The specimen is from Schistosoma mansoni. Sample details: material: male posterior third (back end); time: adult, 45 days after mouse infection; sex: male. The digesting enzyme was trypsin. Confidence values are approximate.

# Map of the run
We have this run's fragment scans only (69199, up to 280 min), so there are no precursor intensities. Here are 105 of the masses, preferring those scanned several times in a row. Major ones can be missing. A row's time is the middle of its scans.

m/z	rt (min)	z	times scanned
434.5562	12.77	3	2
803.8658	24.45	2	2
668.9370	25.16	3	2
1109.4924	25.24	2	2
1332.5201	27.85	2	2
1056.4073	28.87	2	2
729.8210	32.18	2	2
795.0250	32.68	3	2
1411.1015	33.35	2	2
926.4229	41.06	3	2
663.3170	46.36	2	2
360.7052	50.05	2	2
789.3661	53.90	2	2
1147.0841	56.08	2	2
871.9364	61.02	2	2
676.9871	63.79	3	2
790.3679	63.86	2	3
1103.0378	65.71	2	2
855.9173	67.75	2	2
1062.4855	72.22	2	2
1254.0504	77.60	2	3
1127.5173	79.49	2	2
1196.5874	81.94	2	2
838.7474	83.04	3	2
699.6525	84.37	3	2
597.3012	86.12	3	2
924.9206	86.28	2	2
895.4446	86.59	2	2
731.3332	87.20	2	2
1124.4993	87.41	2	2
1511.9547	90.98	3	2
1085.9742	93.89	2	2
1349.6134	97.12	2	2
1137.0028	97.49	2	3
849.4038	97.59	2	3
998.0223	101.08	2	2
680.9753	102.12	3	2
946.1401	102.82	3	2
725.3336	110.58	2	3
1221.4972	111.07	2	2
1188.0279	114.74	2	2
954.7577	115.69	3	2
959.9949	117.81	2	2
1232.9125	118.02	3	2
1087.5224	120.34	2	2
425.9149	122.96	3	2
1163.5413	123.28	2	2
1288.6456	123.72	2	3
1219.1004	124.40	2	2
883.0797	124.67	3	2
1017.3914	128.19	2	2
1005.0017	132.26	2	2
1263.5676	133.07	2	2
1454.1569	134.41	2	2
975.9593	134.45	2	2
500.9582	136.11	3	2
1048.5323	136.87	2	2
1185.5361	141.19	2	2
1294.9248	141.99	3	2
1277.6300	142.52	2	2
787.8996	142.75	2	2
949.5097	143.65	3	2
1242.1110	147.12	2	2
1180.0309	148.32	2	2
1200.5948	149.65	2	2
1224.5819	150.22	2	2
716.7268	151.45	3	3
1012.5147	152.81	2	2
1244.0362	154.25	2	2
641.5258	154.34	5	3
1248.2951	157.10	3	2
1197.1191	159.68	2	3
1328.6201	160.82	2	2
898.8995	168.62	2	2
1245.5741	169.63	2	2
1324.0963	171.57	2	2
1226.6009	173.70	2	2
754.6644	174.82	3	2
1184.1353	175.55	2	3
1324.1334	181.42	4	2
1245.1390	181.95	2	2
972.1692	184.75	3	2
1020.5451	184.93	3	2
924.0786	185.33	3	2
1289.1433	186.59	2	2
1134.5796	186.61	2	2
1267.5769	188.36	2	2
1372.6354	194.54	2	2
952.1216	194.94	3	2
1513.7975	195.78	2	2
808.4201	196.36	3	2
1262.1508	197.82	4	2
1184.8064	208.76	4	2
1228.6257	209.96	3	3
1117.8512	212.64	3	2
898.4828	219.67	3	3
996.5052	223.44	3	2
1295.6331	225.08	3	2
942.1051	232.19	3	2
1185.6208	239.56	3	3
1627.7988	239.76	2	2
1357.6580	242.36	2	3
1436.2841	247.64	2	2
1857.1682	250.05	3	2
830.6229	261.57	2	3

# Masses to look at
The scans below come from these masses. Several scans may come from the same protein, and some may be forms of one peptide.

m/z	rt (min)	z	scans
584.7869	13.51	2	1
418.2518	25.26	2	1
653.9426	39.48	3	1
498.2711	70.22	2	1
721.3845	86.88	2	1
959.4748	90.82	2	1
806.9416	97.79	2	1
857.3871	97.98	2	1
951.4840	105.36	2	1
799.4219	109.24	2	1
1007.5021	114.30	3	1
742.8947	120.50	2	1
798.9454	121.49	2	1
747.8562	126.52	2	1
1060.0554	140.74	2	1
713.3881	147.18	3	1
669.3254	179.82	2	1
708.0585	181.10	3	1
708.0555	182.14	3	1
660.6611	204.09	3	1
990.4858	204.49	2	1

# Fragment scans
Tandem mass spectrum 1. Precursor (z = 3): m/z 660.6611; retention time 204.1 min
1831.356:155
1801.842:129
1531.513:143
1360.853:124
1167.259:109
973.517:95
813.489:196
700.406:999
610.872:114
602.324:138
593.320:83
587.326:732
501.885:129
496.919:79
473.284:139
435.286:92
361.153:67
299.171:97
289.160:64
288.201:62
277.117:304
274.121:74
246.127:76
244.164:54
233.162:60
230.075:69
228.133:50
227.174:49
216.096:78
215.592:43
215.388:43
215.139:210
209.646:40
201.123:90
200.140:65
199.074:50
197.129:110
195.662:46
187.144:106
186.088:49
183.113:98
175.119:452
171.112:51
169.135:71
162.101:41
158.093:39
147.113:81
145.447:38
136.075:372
Match: ELFEC(cam)ISQC(cam)ILNALNR (prob. 90%)
Fragment annotation: 158.09 = y1-NH3; 175.12 = y1; 183.11 = int(IS-H2O); 186.09 = int(NA); 200.14 = int(LN-CO); 201.12 = int(IS); 215.14 = a2; 216.10 = int(SQ); 227.17 = int(IL); 228.13 = int(LN); 246.13 = int(C(cam)I-CO); 274.12 = int(C(cam)I); 277.12 = int(FE); 289.16 = y2; 299.17 = int(LNA); 361.15 = int(C(cam)IS); 473.28 = y4; 587.33 = y5; 700.41 = y6; 813.49 = y7; 973.52 = y8

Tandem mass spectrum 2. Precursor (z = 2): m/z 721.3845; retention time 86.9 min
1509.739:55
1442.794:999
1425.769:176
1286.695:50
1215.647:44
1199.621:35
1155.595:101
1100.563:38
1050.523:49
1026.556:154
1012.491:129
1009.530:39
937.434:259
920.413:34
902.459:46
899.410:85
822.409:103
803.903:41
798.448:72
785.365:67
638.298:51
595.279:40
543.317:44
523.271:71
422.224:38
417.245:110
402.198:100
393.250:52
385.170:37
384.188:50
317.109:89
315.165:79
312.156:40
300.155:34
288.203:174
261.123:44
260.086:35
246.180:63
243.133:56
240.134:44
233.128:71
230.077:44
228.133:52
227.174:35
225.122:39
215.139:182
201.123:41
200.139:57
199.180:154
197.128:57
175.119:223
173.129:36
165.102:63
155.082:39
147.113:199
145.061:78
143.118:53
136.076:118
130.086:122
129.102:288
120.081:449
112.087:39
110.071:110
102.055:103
Match: ELSEKYDAIFVK (prob. 90%)
Fragment annotation: 102.06 = a1; 120.08 = imm(F); 129.10 = y1-H2O; 130.09 = y1-NH3; 136.08 = imm(Y); 147.11 = y1; 215.14 = a2; 225.12 = b2-H2O; 243.13 = b2; 246.18 = y2; 300.16 = int(DAI); 312.16 = b3-H2O; 393.25 = y3; 1199.62 = y10
Further peaks fit a co-eluting peptide: SGDGILNFDTSSTK [z=2] - 145.06 = b2; 260.09 = b3; 317.11 = b4; 422.22 = y4; 523.27 = y5; 638.30 = y6; 785.37 = y7; 899.41 = y8; 1012.49 = y9

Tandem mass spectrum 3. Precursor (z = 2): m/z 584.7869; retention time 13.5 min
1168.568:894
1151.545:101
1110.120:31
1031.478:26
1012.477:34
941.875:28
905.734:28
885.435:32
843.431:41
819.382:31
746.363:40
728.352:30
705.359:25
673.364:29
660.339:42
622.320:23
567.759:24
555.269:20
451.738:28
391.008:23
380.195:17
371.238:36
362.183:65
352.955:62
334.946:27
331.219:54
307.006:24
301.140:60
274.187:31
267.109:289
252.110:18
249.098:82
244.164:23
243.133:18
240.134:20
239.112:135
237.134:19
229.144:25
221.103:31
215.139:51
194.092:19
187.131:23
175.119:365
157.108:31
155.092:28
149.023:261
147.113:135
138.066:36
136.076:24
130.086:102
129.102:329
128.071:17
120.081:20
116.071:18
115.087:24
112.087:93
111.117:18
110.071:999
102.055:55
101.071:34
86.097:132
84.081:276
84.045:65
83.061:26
Match: HELEEAERR (prob. 99%)
Fragment annotation: 84.05 = imm(E-H2O); 86.10 = imm(L/I); 102.06 = imm(E); 110.07 = imm(H); 112.09 = imm(R-NH3); 157.11 = y1-H2O; 175.12 = y1; 239.11 = a2; 249.10 = b2-H2O; 267.11 = b2; 331.22 = y2; 362.18 = b3-H2O; 380.20 = b3; 451.74 = y7++; 660.34 = y5; 885.44 = y7-NH3; 1168.57 = p

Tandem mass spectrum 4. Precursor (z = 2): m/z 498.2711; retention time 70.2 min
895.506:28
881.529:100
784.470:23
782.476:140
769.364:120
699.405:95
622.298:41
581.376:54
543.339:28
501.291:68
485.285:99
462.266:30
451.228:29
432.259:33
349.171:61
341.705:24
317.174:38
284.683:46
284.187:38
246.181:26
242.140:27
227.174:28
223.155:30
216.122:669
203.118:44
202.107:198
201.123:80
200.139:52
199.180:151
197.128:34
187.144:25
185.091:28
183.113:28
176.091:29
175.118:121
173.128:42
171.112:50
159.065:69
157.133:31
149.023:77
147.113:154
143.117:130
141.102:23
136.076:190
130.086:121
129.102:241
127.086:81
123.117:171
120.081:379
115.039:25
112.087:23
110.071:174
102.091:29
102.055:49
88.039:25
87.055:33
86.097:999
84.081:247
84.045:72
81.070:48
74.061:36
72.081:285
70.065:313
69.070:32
Match: IIFC(cam)SSIR (prob. 99%)
Fragment annotation: 86.10 = imm(L/I); 112.09 = imm(R-NH3); 120.08 = imm(F); 175.12 = y1; 199.18 = a2; 227.17 = b2; 462.27 = y4; 622.30 = y5; 769.36 = y6

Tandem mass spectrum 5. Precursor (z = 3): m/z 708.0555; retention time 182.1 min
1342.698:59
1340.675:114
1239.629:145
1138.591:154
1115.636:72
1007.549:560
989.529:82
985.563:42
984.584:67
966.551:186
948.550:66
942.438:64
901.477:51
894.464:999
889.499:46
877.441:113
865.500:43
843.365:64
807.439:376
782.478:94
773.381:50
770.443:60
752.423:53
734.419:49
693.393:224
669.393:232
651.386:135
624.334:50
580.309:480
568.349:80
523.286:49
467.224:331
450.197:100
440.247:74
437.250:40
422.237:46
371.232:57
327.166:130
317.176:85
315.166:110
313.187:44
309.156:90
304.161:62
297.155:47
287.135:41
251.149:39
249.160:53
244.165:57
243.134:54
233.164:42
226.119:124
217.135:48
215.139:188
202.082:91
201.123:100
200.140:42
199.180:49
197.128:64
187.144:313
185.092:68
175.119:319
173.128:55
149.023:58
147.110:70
Match: TIKPQTITTMLSNLLYER (prob. 99%)
Fragment annotation: 173.13 = int(LS-CO); 175.12 = y1; 187.14 = a2; 197.13 = b2-H2O; 201.12 = int(LS); 202.08 = int(SN); 215.14 = b2; 226.12 = int(PQ); 287.14 = y2-NH3; 297.16 = int(LSN-H2O); 304.16 = y2; 309.16 = int(PQT-H2O); 315.17 = int(LSN); 327.17 = int(PQT); 440.25 = int(PQTI); 450.20 = y3-NH3; 467.22 = y3; 568.35 = b5; 580.31 = y4; 651.39 = b6-H2O; 669.39 = b6; 693.39 = y5; 782.48 = b7; 807.44 = y6; 877.44 = y7-NH3; 894.46 = y7; 966.55 = b9-H2O; 989.53 = y8-H2O; 1007.55 = y8; 1138.59 = y9; 1239.63 = y10; 1340.68 = y11

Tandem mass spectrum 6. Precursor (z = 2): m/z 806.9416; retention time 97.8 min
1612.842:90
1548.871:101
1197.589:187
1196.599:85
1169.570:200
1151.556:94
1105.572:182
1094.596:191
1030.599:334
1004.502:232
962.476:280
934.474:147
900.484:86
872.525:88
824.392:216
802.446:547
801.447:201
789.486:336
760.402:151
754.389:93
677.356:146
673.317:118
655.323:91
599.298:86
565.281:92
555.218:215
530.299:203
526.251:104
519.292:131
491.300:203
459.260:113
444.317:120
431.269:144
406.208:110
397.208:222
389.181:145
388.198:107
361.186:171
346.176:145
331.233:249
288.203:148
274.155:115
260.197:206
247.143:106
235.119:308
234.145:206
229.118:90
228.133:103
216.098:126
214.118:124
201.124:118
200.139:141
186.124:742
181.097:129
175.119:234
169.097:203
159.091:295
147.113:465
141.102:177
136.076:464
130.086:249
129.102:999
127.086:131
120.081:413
Match: KYNISAM(ox)PTFIAIK (prob. 99%)
Fragment annotation: 120.08 = imm(F); 129.10 = y1-H2O; 130.09 = y1-NH3; 136.08 = imm(Y); 147.11 = y1; 260.20 = y2; 274.16 = b2-H2O; 331.23 = y3; 346.18 = int(PTF); 388.20 = b3-H2O; 389.18 = b3-NH3; 406.21 = b3; 444.32 = y4; 459.26 = int(PTFI); 491.30 = a4; 519.29 = b4; 530.30 = int(PTFIA); 677.36 = b6; 760.40 = b7-CH4SO; 789.49 = y7; 824.39 = b7; 872.53 = y8-CH4SO; 1030.60 = y10-CH4SO; 1094.60 = y10; 1105.57 = b10-CH4SO; 1151.56 = b10-H2O; 1169.57 = b10

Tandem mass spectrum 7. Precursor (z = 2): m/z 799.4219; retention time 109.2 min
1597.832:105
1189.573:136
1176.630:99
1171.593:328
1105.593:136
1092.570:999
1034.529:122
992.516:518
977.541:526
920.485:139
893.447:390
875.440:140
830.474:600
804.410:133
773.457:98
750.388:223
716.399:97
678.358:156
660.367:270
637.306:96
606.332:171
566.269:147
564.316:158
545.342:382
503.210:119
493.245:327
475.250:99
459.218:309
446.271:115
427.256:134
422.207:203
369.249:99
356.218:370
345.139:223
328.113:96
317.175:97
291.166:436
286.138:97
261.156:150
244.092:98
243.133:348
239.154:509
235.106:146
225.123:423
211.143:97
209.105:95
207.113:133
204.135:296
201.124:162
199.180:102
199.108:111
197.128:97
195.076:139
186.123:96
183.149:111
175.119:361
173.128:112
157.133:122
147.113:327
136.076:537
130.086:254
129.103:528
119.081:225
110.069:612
Match: (ac)-SILAHNGSAVIAMSGK (prob. 99%)
Fragment annotation: 129.10 = y1-H2O; 130.09 = y1-NH3; 147.11 = y1; 186.12 = y2-H2O; 204.14 = y2; 209.11 = int(AH); 225.12 = b2-H2O; 243.13 = b2; 291.17 = y3; 356.22 = b3; 422.21 = y4; 427.26 = b4; 493.25 = y5; 564.32 = b5; 606.33 = y6; 678.36 = b6; 875.44 = b9-H2O; 893.45 = b9; 920.49 = y10; 992.52 = b10; 1034.53 = y11; 1105.59 = b11; 1171.59 = y12; 1176.63 = b12; 1597.83 = p

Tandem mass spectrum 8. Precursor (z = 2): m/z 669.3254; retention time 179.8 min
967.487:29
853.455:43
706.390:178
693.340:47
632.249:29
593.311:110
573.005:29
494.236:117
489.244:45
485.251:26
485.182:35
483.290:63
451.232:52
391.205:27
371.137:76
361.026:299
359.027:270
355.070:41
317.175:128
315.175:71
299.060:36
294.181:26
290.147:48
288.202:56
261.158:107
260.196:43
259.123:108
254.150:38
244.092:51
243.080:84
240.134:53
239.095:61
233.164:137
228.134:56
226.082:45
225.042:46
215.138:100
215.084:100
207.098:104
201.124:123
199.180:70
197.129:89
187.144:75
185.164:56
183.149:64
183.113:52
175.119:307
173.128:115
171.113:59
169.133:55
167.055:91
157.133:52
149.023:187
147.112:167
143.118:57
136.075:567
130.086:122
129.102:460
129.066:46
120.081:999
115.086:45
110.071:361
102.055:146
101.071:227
Match: C(pyrocam)VQNFLVTMSR (prob. 70%)
Fragment annotation: 101.07 = imm(Q); 120.08 = imm(F); 175.12 = y1; 215.08 = a2; 243.08 = b2; 371.14 = b3; 485.18 = b4; 489.24 = int(VQNF); 494.24 = y4; 593.31 = y5; 632.25 = b5; 706.39 = y6; 853.46 = y7; 967.49 = y8

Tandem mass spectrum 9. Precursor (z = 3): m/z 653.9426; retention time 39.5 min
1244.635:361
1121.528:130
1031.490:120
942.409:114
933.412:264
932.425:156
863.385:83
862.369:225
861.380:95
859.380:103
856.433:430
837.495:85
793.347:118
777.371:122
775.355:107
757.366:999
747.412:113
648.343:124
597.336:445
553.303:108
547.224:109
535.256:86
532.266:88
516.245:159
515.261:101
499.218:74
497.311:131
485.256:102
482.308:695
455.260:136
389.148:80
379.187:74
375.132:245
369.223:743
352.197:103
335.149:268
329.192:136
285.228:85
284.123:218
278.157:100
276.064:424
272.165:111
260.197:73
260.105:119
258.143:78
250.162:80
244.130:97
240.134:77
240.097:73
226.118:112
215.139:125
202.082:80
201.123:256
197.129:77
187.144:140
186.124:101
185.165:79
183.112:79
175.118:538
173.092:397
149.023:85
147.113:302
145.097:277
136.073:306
Match: no peptide assigned

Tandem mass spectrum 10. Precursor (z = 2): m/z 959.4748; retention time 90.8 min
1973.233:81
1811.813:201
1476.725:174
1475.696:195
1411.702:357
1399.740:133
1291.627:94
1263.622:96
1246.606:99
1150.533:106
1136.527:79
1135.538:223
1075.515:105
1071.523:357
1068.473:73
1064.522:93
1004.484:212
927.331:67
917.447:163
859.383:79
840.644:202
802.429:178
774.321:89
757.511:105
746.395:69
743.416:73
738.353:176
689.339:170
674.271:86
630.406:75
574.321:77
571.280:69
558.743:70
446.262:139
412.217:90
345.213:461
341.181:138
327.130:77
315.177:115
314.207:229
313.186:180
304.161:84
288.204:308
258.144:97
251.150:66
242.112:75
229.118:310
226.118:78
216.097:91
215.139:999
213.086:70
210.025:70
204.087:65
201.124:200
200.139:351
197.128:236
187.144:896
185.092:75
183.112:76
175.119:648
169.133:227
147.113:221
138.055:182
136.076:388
Match: TIVEPSGVAM(ox)DIDQTPTK (prob. 99%)
Fragment annotation: 147.11 = y1; 187.14 = a2; 197.13 = b2-H2O; 215.14 = b2; 242.11 = int(PSG); 314.21 = b3; 341.18 = int(PSGV); 345.21 = y3; 412.22 = int(PSGVA); 446.26 = y4; 574.32 = y5; 689.34 = y6; 738.35 = y14++; 802.43 = y7; 917.45 = y8; 1071.52 = y10-CH4SO; 1135.54 = y10; 1291.63 = y12; 1411.70 = y14-CH4SO; 1475.70 = y14

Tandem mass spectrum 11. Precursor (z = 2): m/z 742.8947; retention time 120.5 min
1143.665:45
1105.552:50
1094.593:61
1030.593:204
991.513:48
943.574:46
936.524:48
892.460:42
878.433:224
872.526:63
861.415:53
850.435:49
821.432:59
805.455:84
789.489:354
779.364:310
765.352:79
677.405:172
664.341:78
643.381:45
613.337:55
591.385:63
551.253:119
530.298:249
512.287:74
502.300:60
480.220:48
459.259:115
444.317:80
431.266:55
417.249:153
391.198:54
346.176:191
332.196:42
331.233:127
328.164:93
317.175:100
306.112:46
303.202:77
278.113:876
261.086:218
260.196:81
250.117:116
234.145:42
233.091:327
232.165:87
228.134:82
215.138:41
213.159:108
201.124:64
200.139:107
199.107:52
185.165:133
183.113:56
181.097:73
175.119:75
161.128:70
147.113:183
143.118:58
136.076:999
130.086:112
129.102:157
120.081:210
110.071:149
Relative to scan 6, this peptide measures about 128.09 Da lighter. Recurring here: that scan's y1, y2, y3, y4, y7 and y10. Shifted by that mass: that scan's b3 to 278.11 (b2 here), b4 to 391.20 (b3 here).
Match: YNISAM(ox)PTFIAIK (prob. 99%)
Fragment annotation: 120.08 = imm(F); 129.10 = y1-H2O; 130.09 = y1-NH3; 136.08 = imm(Y); 147.11 = y1; 181.10 = int(PT-H2O); 183.11 = int(IS-H2O); 199.11 = int(PT); 200.14 = int(NI-CO); 201.12 = int(IS); 228.13 = int(NI); 250.12 = a2; 260.20 = y2; 261.09 = b2-NH3; 278.11 = b2; 306.11 = int(SAM(ox)); 328.16 = int(PTF-H2O); 331.23 = y3; 332.20 = int(FIA); 346.18 = int(PTF); 391.20 = b3; 444.32 = y4; 459.26 = int(PTFI); 530.30 = int(PTFIA); 591.39 = y5; 643.38 = int(PTFIAI); 789.49 = y7; 872.53 = y8-CH4SO; 936.52 = y8; 1030.59 = y10-CH4SO; 1094.59 = y10

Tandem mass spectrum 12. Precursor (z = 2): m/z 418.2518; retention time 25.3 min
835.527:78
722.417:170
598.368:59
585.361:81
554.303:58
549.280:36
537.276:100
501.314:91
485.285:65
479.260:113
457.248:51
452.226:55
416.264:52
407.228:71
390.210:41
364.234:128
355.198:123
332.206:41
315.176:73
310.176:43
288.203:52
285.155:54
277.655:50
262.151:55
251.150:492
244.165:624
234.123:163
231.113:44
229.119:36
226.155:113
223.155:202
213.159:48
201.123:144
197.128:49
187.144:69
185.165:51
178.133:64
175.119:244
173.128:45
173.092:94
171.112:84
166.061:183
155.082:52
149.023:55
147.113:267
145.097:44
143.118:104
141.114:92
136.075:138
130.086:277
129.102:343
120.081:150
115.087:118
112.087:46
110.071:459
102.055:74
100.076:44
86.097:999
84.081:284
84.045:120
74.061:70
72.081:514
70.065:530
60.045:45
Match: LHLVEPK (prob. 90%)
Fragment annotation: 70.07 = imm(P); 72.08 = imm(V); 84.05 = imm(E-H2O); 84.08 = imm(K-NH3); 86.10 = imm(L/I); 102.06 = imm(E); 110.07 = imm(H); 129.10 = y1-H2O; 130.09 = y1-NH3; 147.11 = y1; 185.17 = int(LV-CO); 201.12 = int(VE-CO); 213.16 = int(LV); 223.16 = a2; 226.16 = y2-H2O; 229.12 = int(VE); 244.17 = y2; 251.15 = b2; 355.20 = y3-H2O; 364.23 = b3; 479.26 = int(HLVE); 585.36 = y5; 722.42 = y6

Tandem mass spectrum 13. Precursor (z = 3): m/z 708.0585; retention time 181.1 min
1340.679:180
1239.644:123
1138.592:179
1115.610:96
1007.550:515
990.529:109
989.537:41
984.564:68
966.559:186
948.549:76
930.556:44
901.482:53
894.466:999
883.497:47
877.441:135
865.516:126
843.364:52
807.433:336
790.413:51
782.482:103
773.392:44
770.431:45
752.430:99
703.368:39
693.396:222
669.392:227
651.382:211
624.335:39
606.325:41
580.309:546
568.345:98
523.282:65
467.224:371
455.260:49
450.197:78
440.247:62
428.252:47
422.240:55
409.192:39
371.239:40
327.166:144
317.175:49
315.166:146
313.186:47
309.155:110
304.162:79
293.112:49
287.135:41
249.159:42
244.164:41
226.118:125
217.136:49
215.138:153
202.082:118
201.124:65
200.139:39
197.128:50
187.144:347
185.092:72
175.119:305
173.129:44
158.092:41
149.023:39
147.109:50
The same precursor as scan 5. Shared peaks include that scan's y4, y5, y6, y7, y8, y9, y10 and y11.
Match: TIKPQTITTMLSNLLYER (prob. 99%)
Fragment annotation: 158.09 = y1-NH3; 173.13 = int(LS-CO); 175.12 = y1; 187.14 = a2; 197.13 = b2-H2O; 201.12 = int(LS); 202.08 = int(SN); 215.14 = b2; 226.12 = int(PQ); 287.14 = y2-NH3; 293.11 = int(YE); 304.16 = y2; 309.16 = int(PQT-H2O); 315.17 = int(LSN); 327.17 = int(PQT); 428.25 = int(LSNL); 440.25 = int(PQTI); 450.20 = y3-NH3; 455.26 = int(KPQT); 467.22 = y3; 568.35 = b5; 580.31 = y4; 651.38 = b6-H2O; 669.39 = b6; 693.40 = y5; 782.48 = b7; 790.41 = y6-NH3; 807.43 = y6; 865.52 = b8-H2O; 877.44 = y7-NH3; 894.47 = y7; 901.48 = b16-NH3++; 966.56 = b9-H2O; 984.56 = b9; 989.54 = y8-H2O; 990.53 = y8-NH3; 1007.55 = y8; 1115.61 = b10; 1138.59 = y9; 1239.64 = y10; 1340.68 = y11

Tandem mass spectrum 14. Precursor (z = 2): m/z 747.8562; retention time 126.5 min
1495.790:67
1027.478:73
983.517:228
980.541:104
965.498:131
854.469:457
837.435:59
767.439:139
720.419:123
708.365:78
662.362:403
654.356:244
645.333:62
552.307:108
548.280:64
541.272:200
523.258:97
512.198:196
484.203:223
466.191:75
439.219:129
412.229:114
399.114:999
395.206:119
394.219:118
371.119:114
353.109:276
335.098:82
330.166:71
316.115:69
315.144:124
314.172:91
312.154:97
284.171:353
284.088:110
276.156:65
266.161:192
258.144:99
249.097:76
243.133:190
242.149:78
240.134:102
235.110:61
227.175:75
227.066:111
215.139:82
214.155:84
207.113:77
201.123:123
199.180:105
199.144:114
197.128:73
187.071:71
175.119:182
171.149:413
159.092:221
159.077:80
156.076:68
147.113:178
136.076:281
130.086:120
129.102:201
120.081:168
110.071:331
Match: (pyro)-QDGDLESLLEQHK (prob. 99%)
Fragment annotation: 110.07 = imm(H); 129.10 = y1-H2O; 130.09 = y1-NH3; 147.11 = y1; 199.18 = int(LL-CO); 201.12 = int(SL); 215.14 = int(LE-CO); 227.07 = b2; 227.18 = int(LL); 243.13 = int(LE); 266.16 = y2-H2O; 284.09 = b3; 284.17 = y2; 312.15 = int(LES-H2O); 330.17 = int(LES); 371.12 = a4; 394.22 = y3-H2O; 395.21 = y3-NH3; 399.11 = b4; 412.23 = y3; 484.20 = a5; 512.20 = b5; 523.26 = y4-H2O; 541.27 = y4; 654.36 = y5; 767.44 = y6; 854.47 = y7; 965.50 = y8-H2O; 983.52 = y8

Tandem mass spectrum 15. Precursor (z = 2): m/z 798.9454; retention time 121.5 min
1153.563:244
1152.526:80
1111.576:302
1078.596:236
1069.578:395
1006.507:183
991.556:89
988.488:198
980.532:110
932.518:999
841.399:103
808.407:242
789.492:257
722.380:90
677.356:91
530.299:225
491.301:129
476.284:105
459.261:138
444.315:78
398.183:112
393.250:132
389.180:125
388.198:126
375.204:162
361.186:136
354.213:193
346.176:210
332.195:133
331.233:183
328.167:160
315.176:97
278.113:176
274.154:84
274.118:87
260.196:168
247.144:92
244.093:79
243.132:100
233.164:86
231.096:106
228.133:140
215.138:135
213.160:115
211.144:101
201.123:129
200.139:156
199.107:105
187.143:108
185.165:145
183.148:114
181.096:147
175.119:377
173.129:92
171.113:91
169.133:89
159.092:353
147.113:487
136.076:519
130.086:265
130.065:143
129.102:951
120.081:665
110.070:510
Compared with scan 6, the neutral mass is about 15.99 Da lighter. The peaks in common include that scan's b6, y1, y2, y3, y4 and y7. Shifted by that mass: scan 6's b7 to 808.41, b10 to 1153.56, y10 to 1078.60.
Match: KYNISAMPTFIAIK (prob. 99%)
Fragment annotation: 120.08 = imm(F); 129.10 = y1-H2O; 130.09 = y1-NH3; 136.08 = imm(Y); 147.11 = y1; 260.20 = y2; 274.15 = b2-H2O; 328.17 = int(PTF-H2O); 331.23 = y3; 332.20 = int(FIA); 346.18 = int(PTF); 388.20 = b3-H2O; 389.18 = b3-NH3; 444.32 = y4; 459.26 = int(PTFI); 530.30 = int(PTFIA); 677.36 = b6; 789.49 = y7; 808.41 = b7; 988.49 = b9-H2O; 991.56 = y9; 1006.51 = b9; 1078.60 = y10; 1153.56 = b10

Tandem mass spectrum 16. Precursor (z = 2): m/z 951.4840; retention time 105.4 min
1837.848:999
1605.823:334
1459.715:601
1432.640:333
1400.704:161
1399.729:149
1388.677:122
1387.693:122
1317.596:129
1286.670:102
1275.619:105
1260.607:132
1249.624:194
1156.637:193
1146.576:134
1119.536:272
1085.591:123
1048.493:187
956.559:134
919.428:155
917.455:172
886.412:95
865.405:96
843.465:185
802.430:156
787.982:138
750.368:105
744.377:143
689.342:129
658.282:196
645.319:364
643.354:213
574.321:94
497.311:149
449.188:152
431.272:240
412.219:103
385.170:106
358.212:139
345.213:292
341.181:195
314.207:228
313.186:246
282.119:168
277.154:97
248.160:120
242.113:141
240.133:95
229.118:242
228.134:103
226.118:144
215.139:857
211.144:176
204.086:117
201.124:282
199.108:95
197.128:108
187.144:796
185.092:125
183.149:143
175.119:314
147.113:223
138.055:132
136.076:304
Against scan 10, this peptide measures about 15.98 Da lighter. The peaks in common include that scan's b2, b3, y1, y3, y5, y6, y7 and y8. Shifted by that mass: that scan's y10 to 1119.54, y12 to 1275.62, y14 to 1459.72.
Match: TIVEPSGVAMDIDQTPTK (prob. 99%)
Fragment annotation: 147.11 = y1; 187.14 = a2; 197.13 = b2-H2O; 215.14 = b2; 228.13 = int(GVA); 242.11 = int(PSG); 248.16 = y2; 314.21 = b3; 341.18 = int(PSGV); 345.21 = y3; 412.22 = int(PSGVA); 574.32 = y5; 689.34 = y6; 802.43 = y7; 917.46 = y8; 1048.49 = y9; 1119.54 = y10; 1275.62 = y12; 1459.72 = y14

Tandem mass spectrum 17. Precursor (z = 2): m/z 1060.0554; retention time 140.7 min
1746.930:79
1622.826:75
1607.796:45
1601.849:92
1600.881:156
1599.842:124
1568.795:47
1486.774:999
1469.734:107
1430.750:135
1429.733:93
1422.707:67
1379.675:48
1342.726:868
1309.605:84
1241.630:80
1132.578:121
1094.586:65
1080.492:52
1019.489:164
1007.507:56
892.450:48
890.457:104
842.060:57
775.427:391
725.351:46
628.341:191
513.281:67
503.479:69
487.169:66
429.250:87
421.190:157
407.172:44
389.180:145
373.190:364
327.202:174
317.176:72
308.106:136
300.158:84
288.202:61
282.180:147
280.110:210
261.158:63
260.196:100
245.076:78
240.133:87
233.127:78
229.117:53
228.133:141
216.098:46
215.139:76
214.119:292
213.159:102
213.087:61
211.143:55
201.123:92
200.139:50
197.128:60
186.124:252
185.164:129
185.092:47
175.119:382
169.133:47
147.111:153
Match: IVC(cam)FIGSPILEDEKELTR (prob. 99%)
Fragment annotation: 175.12 = y1; 185.09 = int(SP); 185.16 = a2; 197.13 = int(LT-H2O); 211.14 = int(PI); 213.16 = b2; 215.14 = int(LT); 245.08 = int(ED); 261.16 = int(FI); 280.11 = int(C(cam)F-CO); 308.11 = int(C(cam)F); 373.19 = b3; 407.17 = int(VC(cam)F); 421.19 = int(C(cam)FI); 775.43 = y6; 890.46 = y7; 1019.49 = y8; 1132.58 = y9; 1342.73 = y11; 1429.73 = y12; 1469.73 = y13-NH3; 1486.77 = y13; 1599.84 = y14; 1601.85 = b14; 1746.93 = y15

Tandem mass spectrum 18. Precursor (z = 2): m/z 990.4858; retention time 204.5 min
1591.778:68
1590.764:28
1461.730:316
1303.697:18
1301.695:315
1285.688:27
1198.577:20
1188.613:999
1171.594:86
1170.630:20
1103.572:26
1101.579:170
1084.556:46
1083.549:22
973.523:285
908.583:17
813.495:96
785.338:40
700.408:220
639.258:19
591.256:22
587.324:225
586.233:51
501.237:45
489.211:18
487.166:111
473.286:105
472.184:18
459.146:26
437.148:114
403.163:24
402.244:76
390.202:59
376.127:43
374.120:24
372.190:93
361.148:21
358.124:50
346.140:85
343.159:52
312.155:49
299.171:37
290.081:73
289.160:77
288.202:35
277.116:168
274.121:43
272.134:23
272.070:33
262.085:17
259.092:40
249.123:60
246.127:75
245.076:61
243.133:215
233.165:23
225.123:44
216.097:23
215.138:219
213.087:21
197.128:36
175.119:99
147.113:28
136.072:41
The same neutral mass as scan 1, in a different charge state and at about the same time. Recurring here: scan 1's y1, y2, y4, y5, y6, y7 and y8.
Match: ELFEC(cam)ISQC(cam)ILNALNR (prob. 99%)
Fragment annotation: 175.12 = y1; 215.14 = a2; 216.10 = int(SQ); 225.12 = b2-H2O; 243.13 = b2; 246.13 = int(C(cam)I-CO); 249.12 = int(FE-CO); 262.09 = int(EC(cam)-CO); 272.07 = int(EC(cam)-H2O); 272.13 = y2-NH3; 274.12 = int(C(cam)I); 277.12 = int(FE); 289.16 = y2; 290.08 = int(EC(cam)); 299.17 = int(LNA); 372.19 = b3-H2O; 376.13 = int(SQC(cam)); 390.20 = b3; 402.24 = y3; 403.16 = int(EC(cam)I); 437.15 = int(FEC(cam)); 473.29 = y4; 489.21 = int(C(cam)ISQ); 501.24 = b4-H2O; 587.32 = y5; 700.41 = y6; 813.50 = y7; 973.52 = y8; 1084.56 = y9-NH3; 1101.58 = y9; 1171.59 = y10-NH3; 1188.61 = y10; 1301.70 = y11; 1461.73 = y12; 1590.76 = y13

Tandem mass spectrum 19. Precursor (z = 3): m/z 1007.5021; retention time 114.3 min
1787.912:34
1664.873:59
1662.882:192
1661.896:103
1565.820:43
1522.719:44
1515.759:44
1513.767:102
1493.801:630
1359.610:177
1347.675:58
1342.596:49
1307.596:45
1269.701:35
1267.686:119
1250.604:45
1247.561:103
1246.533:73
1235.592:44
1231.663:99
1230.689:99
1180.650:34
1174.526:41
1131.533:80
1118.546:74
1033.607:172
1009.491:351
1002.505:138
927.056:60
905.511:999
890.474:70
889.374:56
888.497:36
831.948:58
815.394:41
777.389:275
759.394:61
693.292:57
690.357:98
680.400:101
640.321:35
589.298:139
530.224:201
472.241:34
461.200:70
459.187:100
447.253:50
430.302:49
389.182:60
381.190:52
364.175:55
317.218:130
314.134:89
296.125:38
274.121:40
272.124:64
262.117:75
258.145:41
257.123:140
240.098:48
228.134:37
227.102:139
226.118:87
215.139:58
Match: NAATTEDNAKDDLPAPESFKPQYSLGLK (prob. 90%)
Fragment annotation: 226.12 = int(PQ); 227.10 = int(PE); 240.10 = b3-NH3; 257.12 = b3; 258.15 = int(SLG); 296.13 = int(PES-H2O); 314.13 = int(PES); 317.22 = y3; 389.18 = int(PQY); 430.30 = y4; 472.24 = int(KDDL); 589.30 = int(PESFK); 680.40 = y6; 690.36 = y12-NH3++; 888.50 = y8-NH3; 905.51 = y8; 1033.61 = y9; 1246.53 = b12; 1267.69 = y11; 1342.60 = b13-NH3; 1359.61 = b13; 1493.80 = y13; 1661.90 = y15

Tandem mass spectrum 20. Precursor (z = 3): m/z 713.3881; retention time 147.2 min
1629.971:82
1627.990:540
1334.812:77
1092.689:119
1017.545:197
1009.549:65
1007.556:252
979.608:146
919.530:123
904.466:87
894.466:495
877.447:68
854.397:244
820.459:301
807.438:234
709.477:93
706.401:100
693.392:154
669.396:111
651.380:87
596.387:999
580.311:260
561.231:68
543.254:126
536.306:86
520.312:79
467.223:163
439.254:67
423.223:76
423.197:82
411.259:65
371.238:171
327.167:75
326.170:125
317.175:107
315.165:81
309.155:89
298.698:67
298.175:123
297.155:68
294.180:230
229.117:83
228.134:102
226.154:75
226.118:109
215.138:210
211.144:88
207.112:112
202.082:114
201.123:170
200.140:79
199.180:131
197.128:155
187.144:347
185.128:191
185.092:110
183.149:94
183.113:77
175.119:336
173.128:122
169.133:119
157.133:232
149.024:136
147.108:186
Against scan 13, the neutral mass is about 15.99 Da heavier. Shared peaks include scan 13's b6, y1, y3, y4, y5, y6, y7 and y8.
Match: TIKPQTITTM(ox)LSNLLYER (prob. 99%)
Fragment annotation: 175.12 = y1; 187.14 = a2; 197.13 = b2-H2O; 215.14 = b2; 297.16 = int(LSN-H2O); 309.16 = int(PQT-H2O); 315.17 = int(LSN); 327.17 = int(PQT); 467.22 = y3; 580.31 = y4; 651.38 = b6-H2O; 669.40 = b6; 693.39 = y5; 807.44 = y6; 877.45 = y7-NH3; 894.47 = y7; 1007.56 = y8

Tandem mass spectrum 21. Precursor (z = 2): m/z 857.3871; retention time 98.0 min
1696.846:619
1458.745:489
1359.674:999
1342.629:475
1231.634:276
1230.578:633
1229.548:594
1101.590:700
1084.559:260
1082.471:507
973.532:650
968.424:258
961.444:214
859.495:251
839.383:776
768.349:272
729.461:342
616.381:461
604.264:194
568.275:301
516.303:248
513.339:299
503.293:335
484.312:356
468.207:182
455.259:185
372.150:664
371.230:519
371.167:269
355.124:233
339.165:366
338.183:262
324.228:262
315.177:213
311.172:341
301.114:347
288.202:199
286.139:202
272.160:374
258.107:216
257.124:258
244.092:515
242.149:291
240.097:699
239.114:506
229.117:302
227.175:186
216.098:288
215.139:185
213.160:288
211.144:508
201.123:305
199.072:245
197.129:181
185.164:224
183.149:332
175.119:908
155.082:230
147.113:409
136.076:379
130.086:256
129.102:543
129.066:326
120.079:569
Match: NEQLFNEAAEEYTR (prob. 99%)
Fragment annotation: 120.08 = imm(F); 136.08 = imm(Y); 175.12 = y1; 216.10 = a2; 244.09 = b2; 355.12 = b3-NH3; 372.15 = b3; 468.21 = b4-NH3; 568.28 = y4; 768.35 = y6; 839.38 = y7; 968.42 = y8; 1082.47 = y9; 1229.55 = y10; 1342.63 = y11
Further peaks fit a co-eluting peptide: QQVEEQDEIINTLR [z=2] - 257.12 = b2; 288.20 = y2; 503.29 = y4; 616.38 = y5; 729.46 = y6; 973.53 = y8; 1101.59 = y9; 1359.67 = y11; 1458.75 = y12

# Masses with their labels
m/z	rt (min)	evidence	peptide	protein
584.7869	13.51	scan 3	HELEEAERR	MICOS complex subunit MIC19 (A0A3Q0KFK5)
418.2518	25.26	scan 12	LHLVEPK	26S proteasome non-ATPase regulatory subunit 4 (O17453)
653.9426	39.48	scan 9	unknown	-
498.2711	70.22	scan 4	IIFC(cam)SSIR	26S proteasome non-ATPase regulatory subunit 4 (O17453)
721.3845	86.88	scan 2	ELSEKYDAIFVK	Thioredoxin (Q8T9N5)
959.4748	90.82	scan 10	TIVEPSGVAM(ox)DIDQTPTK	26S proteasome non-ATPase regulatory subunit 4 (O17453)
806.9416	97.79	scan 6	KYNISAM(ox)PTFIAIK	Thioredoxin (Q8T9N5)
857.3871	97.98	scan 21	NEQLFNEAAEEYTR	MICOS complex subunit MIC19 (A0A3Q0KFK5)
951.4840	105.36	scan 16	TIVEPSGVAMDIDQTPTK	26S proteasome non-ATPase regulatory subunit 4 (O17453)
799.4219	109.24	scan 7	(ac)-SILAHNGSAVIAMSGK	Proteasome subunit beta (G4LUJ6)
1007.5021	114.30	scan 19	NAATTEDNAKDDLPAPESFKPQYSLGLK	MICOS complex subunit MIC19 (A0A3Q0KFK5)
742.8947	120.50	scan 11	YNISAM(ox)PTFIAIK	Thioredoxin (Q8T9N5)
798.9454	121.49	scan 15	KYNISAMPTFIAIK	Thioredoxin (Q8T9N5)
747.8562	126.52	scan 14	(pyro)-QDGDLESLLEQHK	Thioredoxin (Q8T9N5)
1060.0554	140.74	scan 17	IVC(cam)FIGSPILEDEKELTR	26S proteasome non-ATPase regulatory subunit 4 (O17453)
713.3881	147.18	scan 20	TIKPQTITTM(ox)LSNLLYER	Proteasome subunit beta (G4LUJ6)
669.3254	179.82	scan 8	C(pyrocam)VQNFLVTMSR (uncertain)	MICOS complex subunit MIC19 (A0A3Q0KFK5), if the peptide is right
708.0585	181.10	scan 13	TIKPQTITTMLSNLLYER	Proteasome subunit beta (G4LUJ6)
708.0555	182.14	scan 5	TIKPQTITTMLSNLLYER	Proteasome subunit beta (G4LUJ6)
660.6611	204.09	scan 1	ELFEC(cam)ISQC(cam)ILNALNR	Proteasome subunit beta (G4LUJ6)
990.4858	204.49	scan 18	ELFEC(cam)ISQC(cam)ILNALNR	Proteasome subunit beta (G4LUJ6)

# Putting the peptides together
- Scans 1, 5, 7, 13, 18 and 20: 3 peptides of Proteasome subunit beta (G4LUJ6). These scans cover residues 2-17, 81-98 and 162-177 of its 205 residues.
- Scans 2, 6, 11, 14 and 15: 4 peptides of Thioredoxin (Q8T9N5). These scans cover residues 9-21, 46-57 and 69-82 of its 106 residues.
- Scans 3, 19 and 21: 3 peptides of MICOS complex subunit MIC19 (A0A3Q0KFK5). These scans cover residues 31-67 and 79-92 of its 157 residues. Scan 8 may belong here too.
- Scans 4, 10, 12, 16 and 17: 4 peptides of 26S proteasome non-ATPase regulatory subunit 4 (O17453). These scans cover residues 74-80, 83-90, 108-125 and 321-338 of its 420 residues.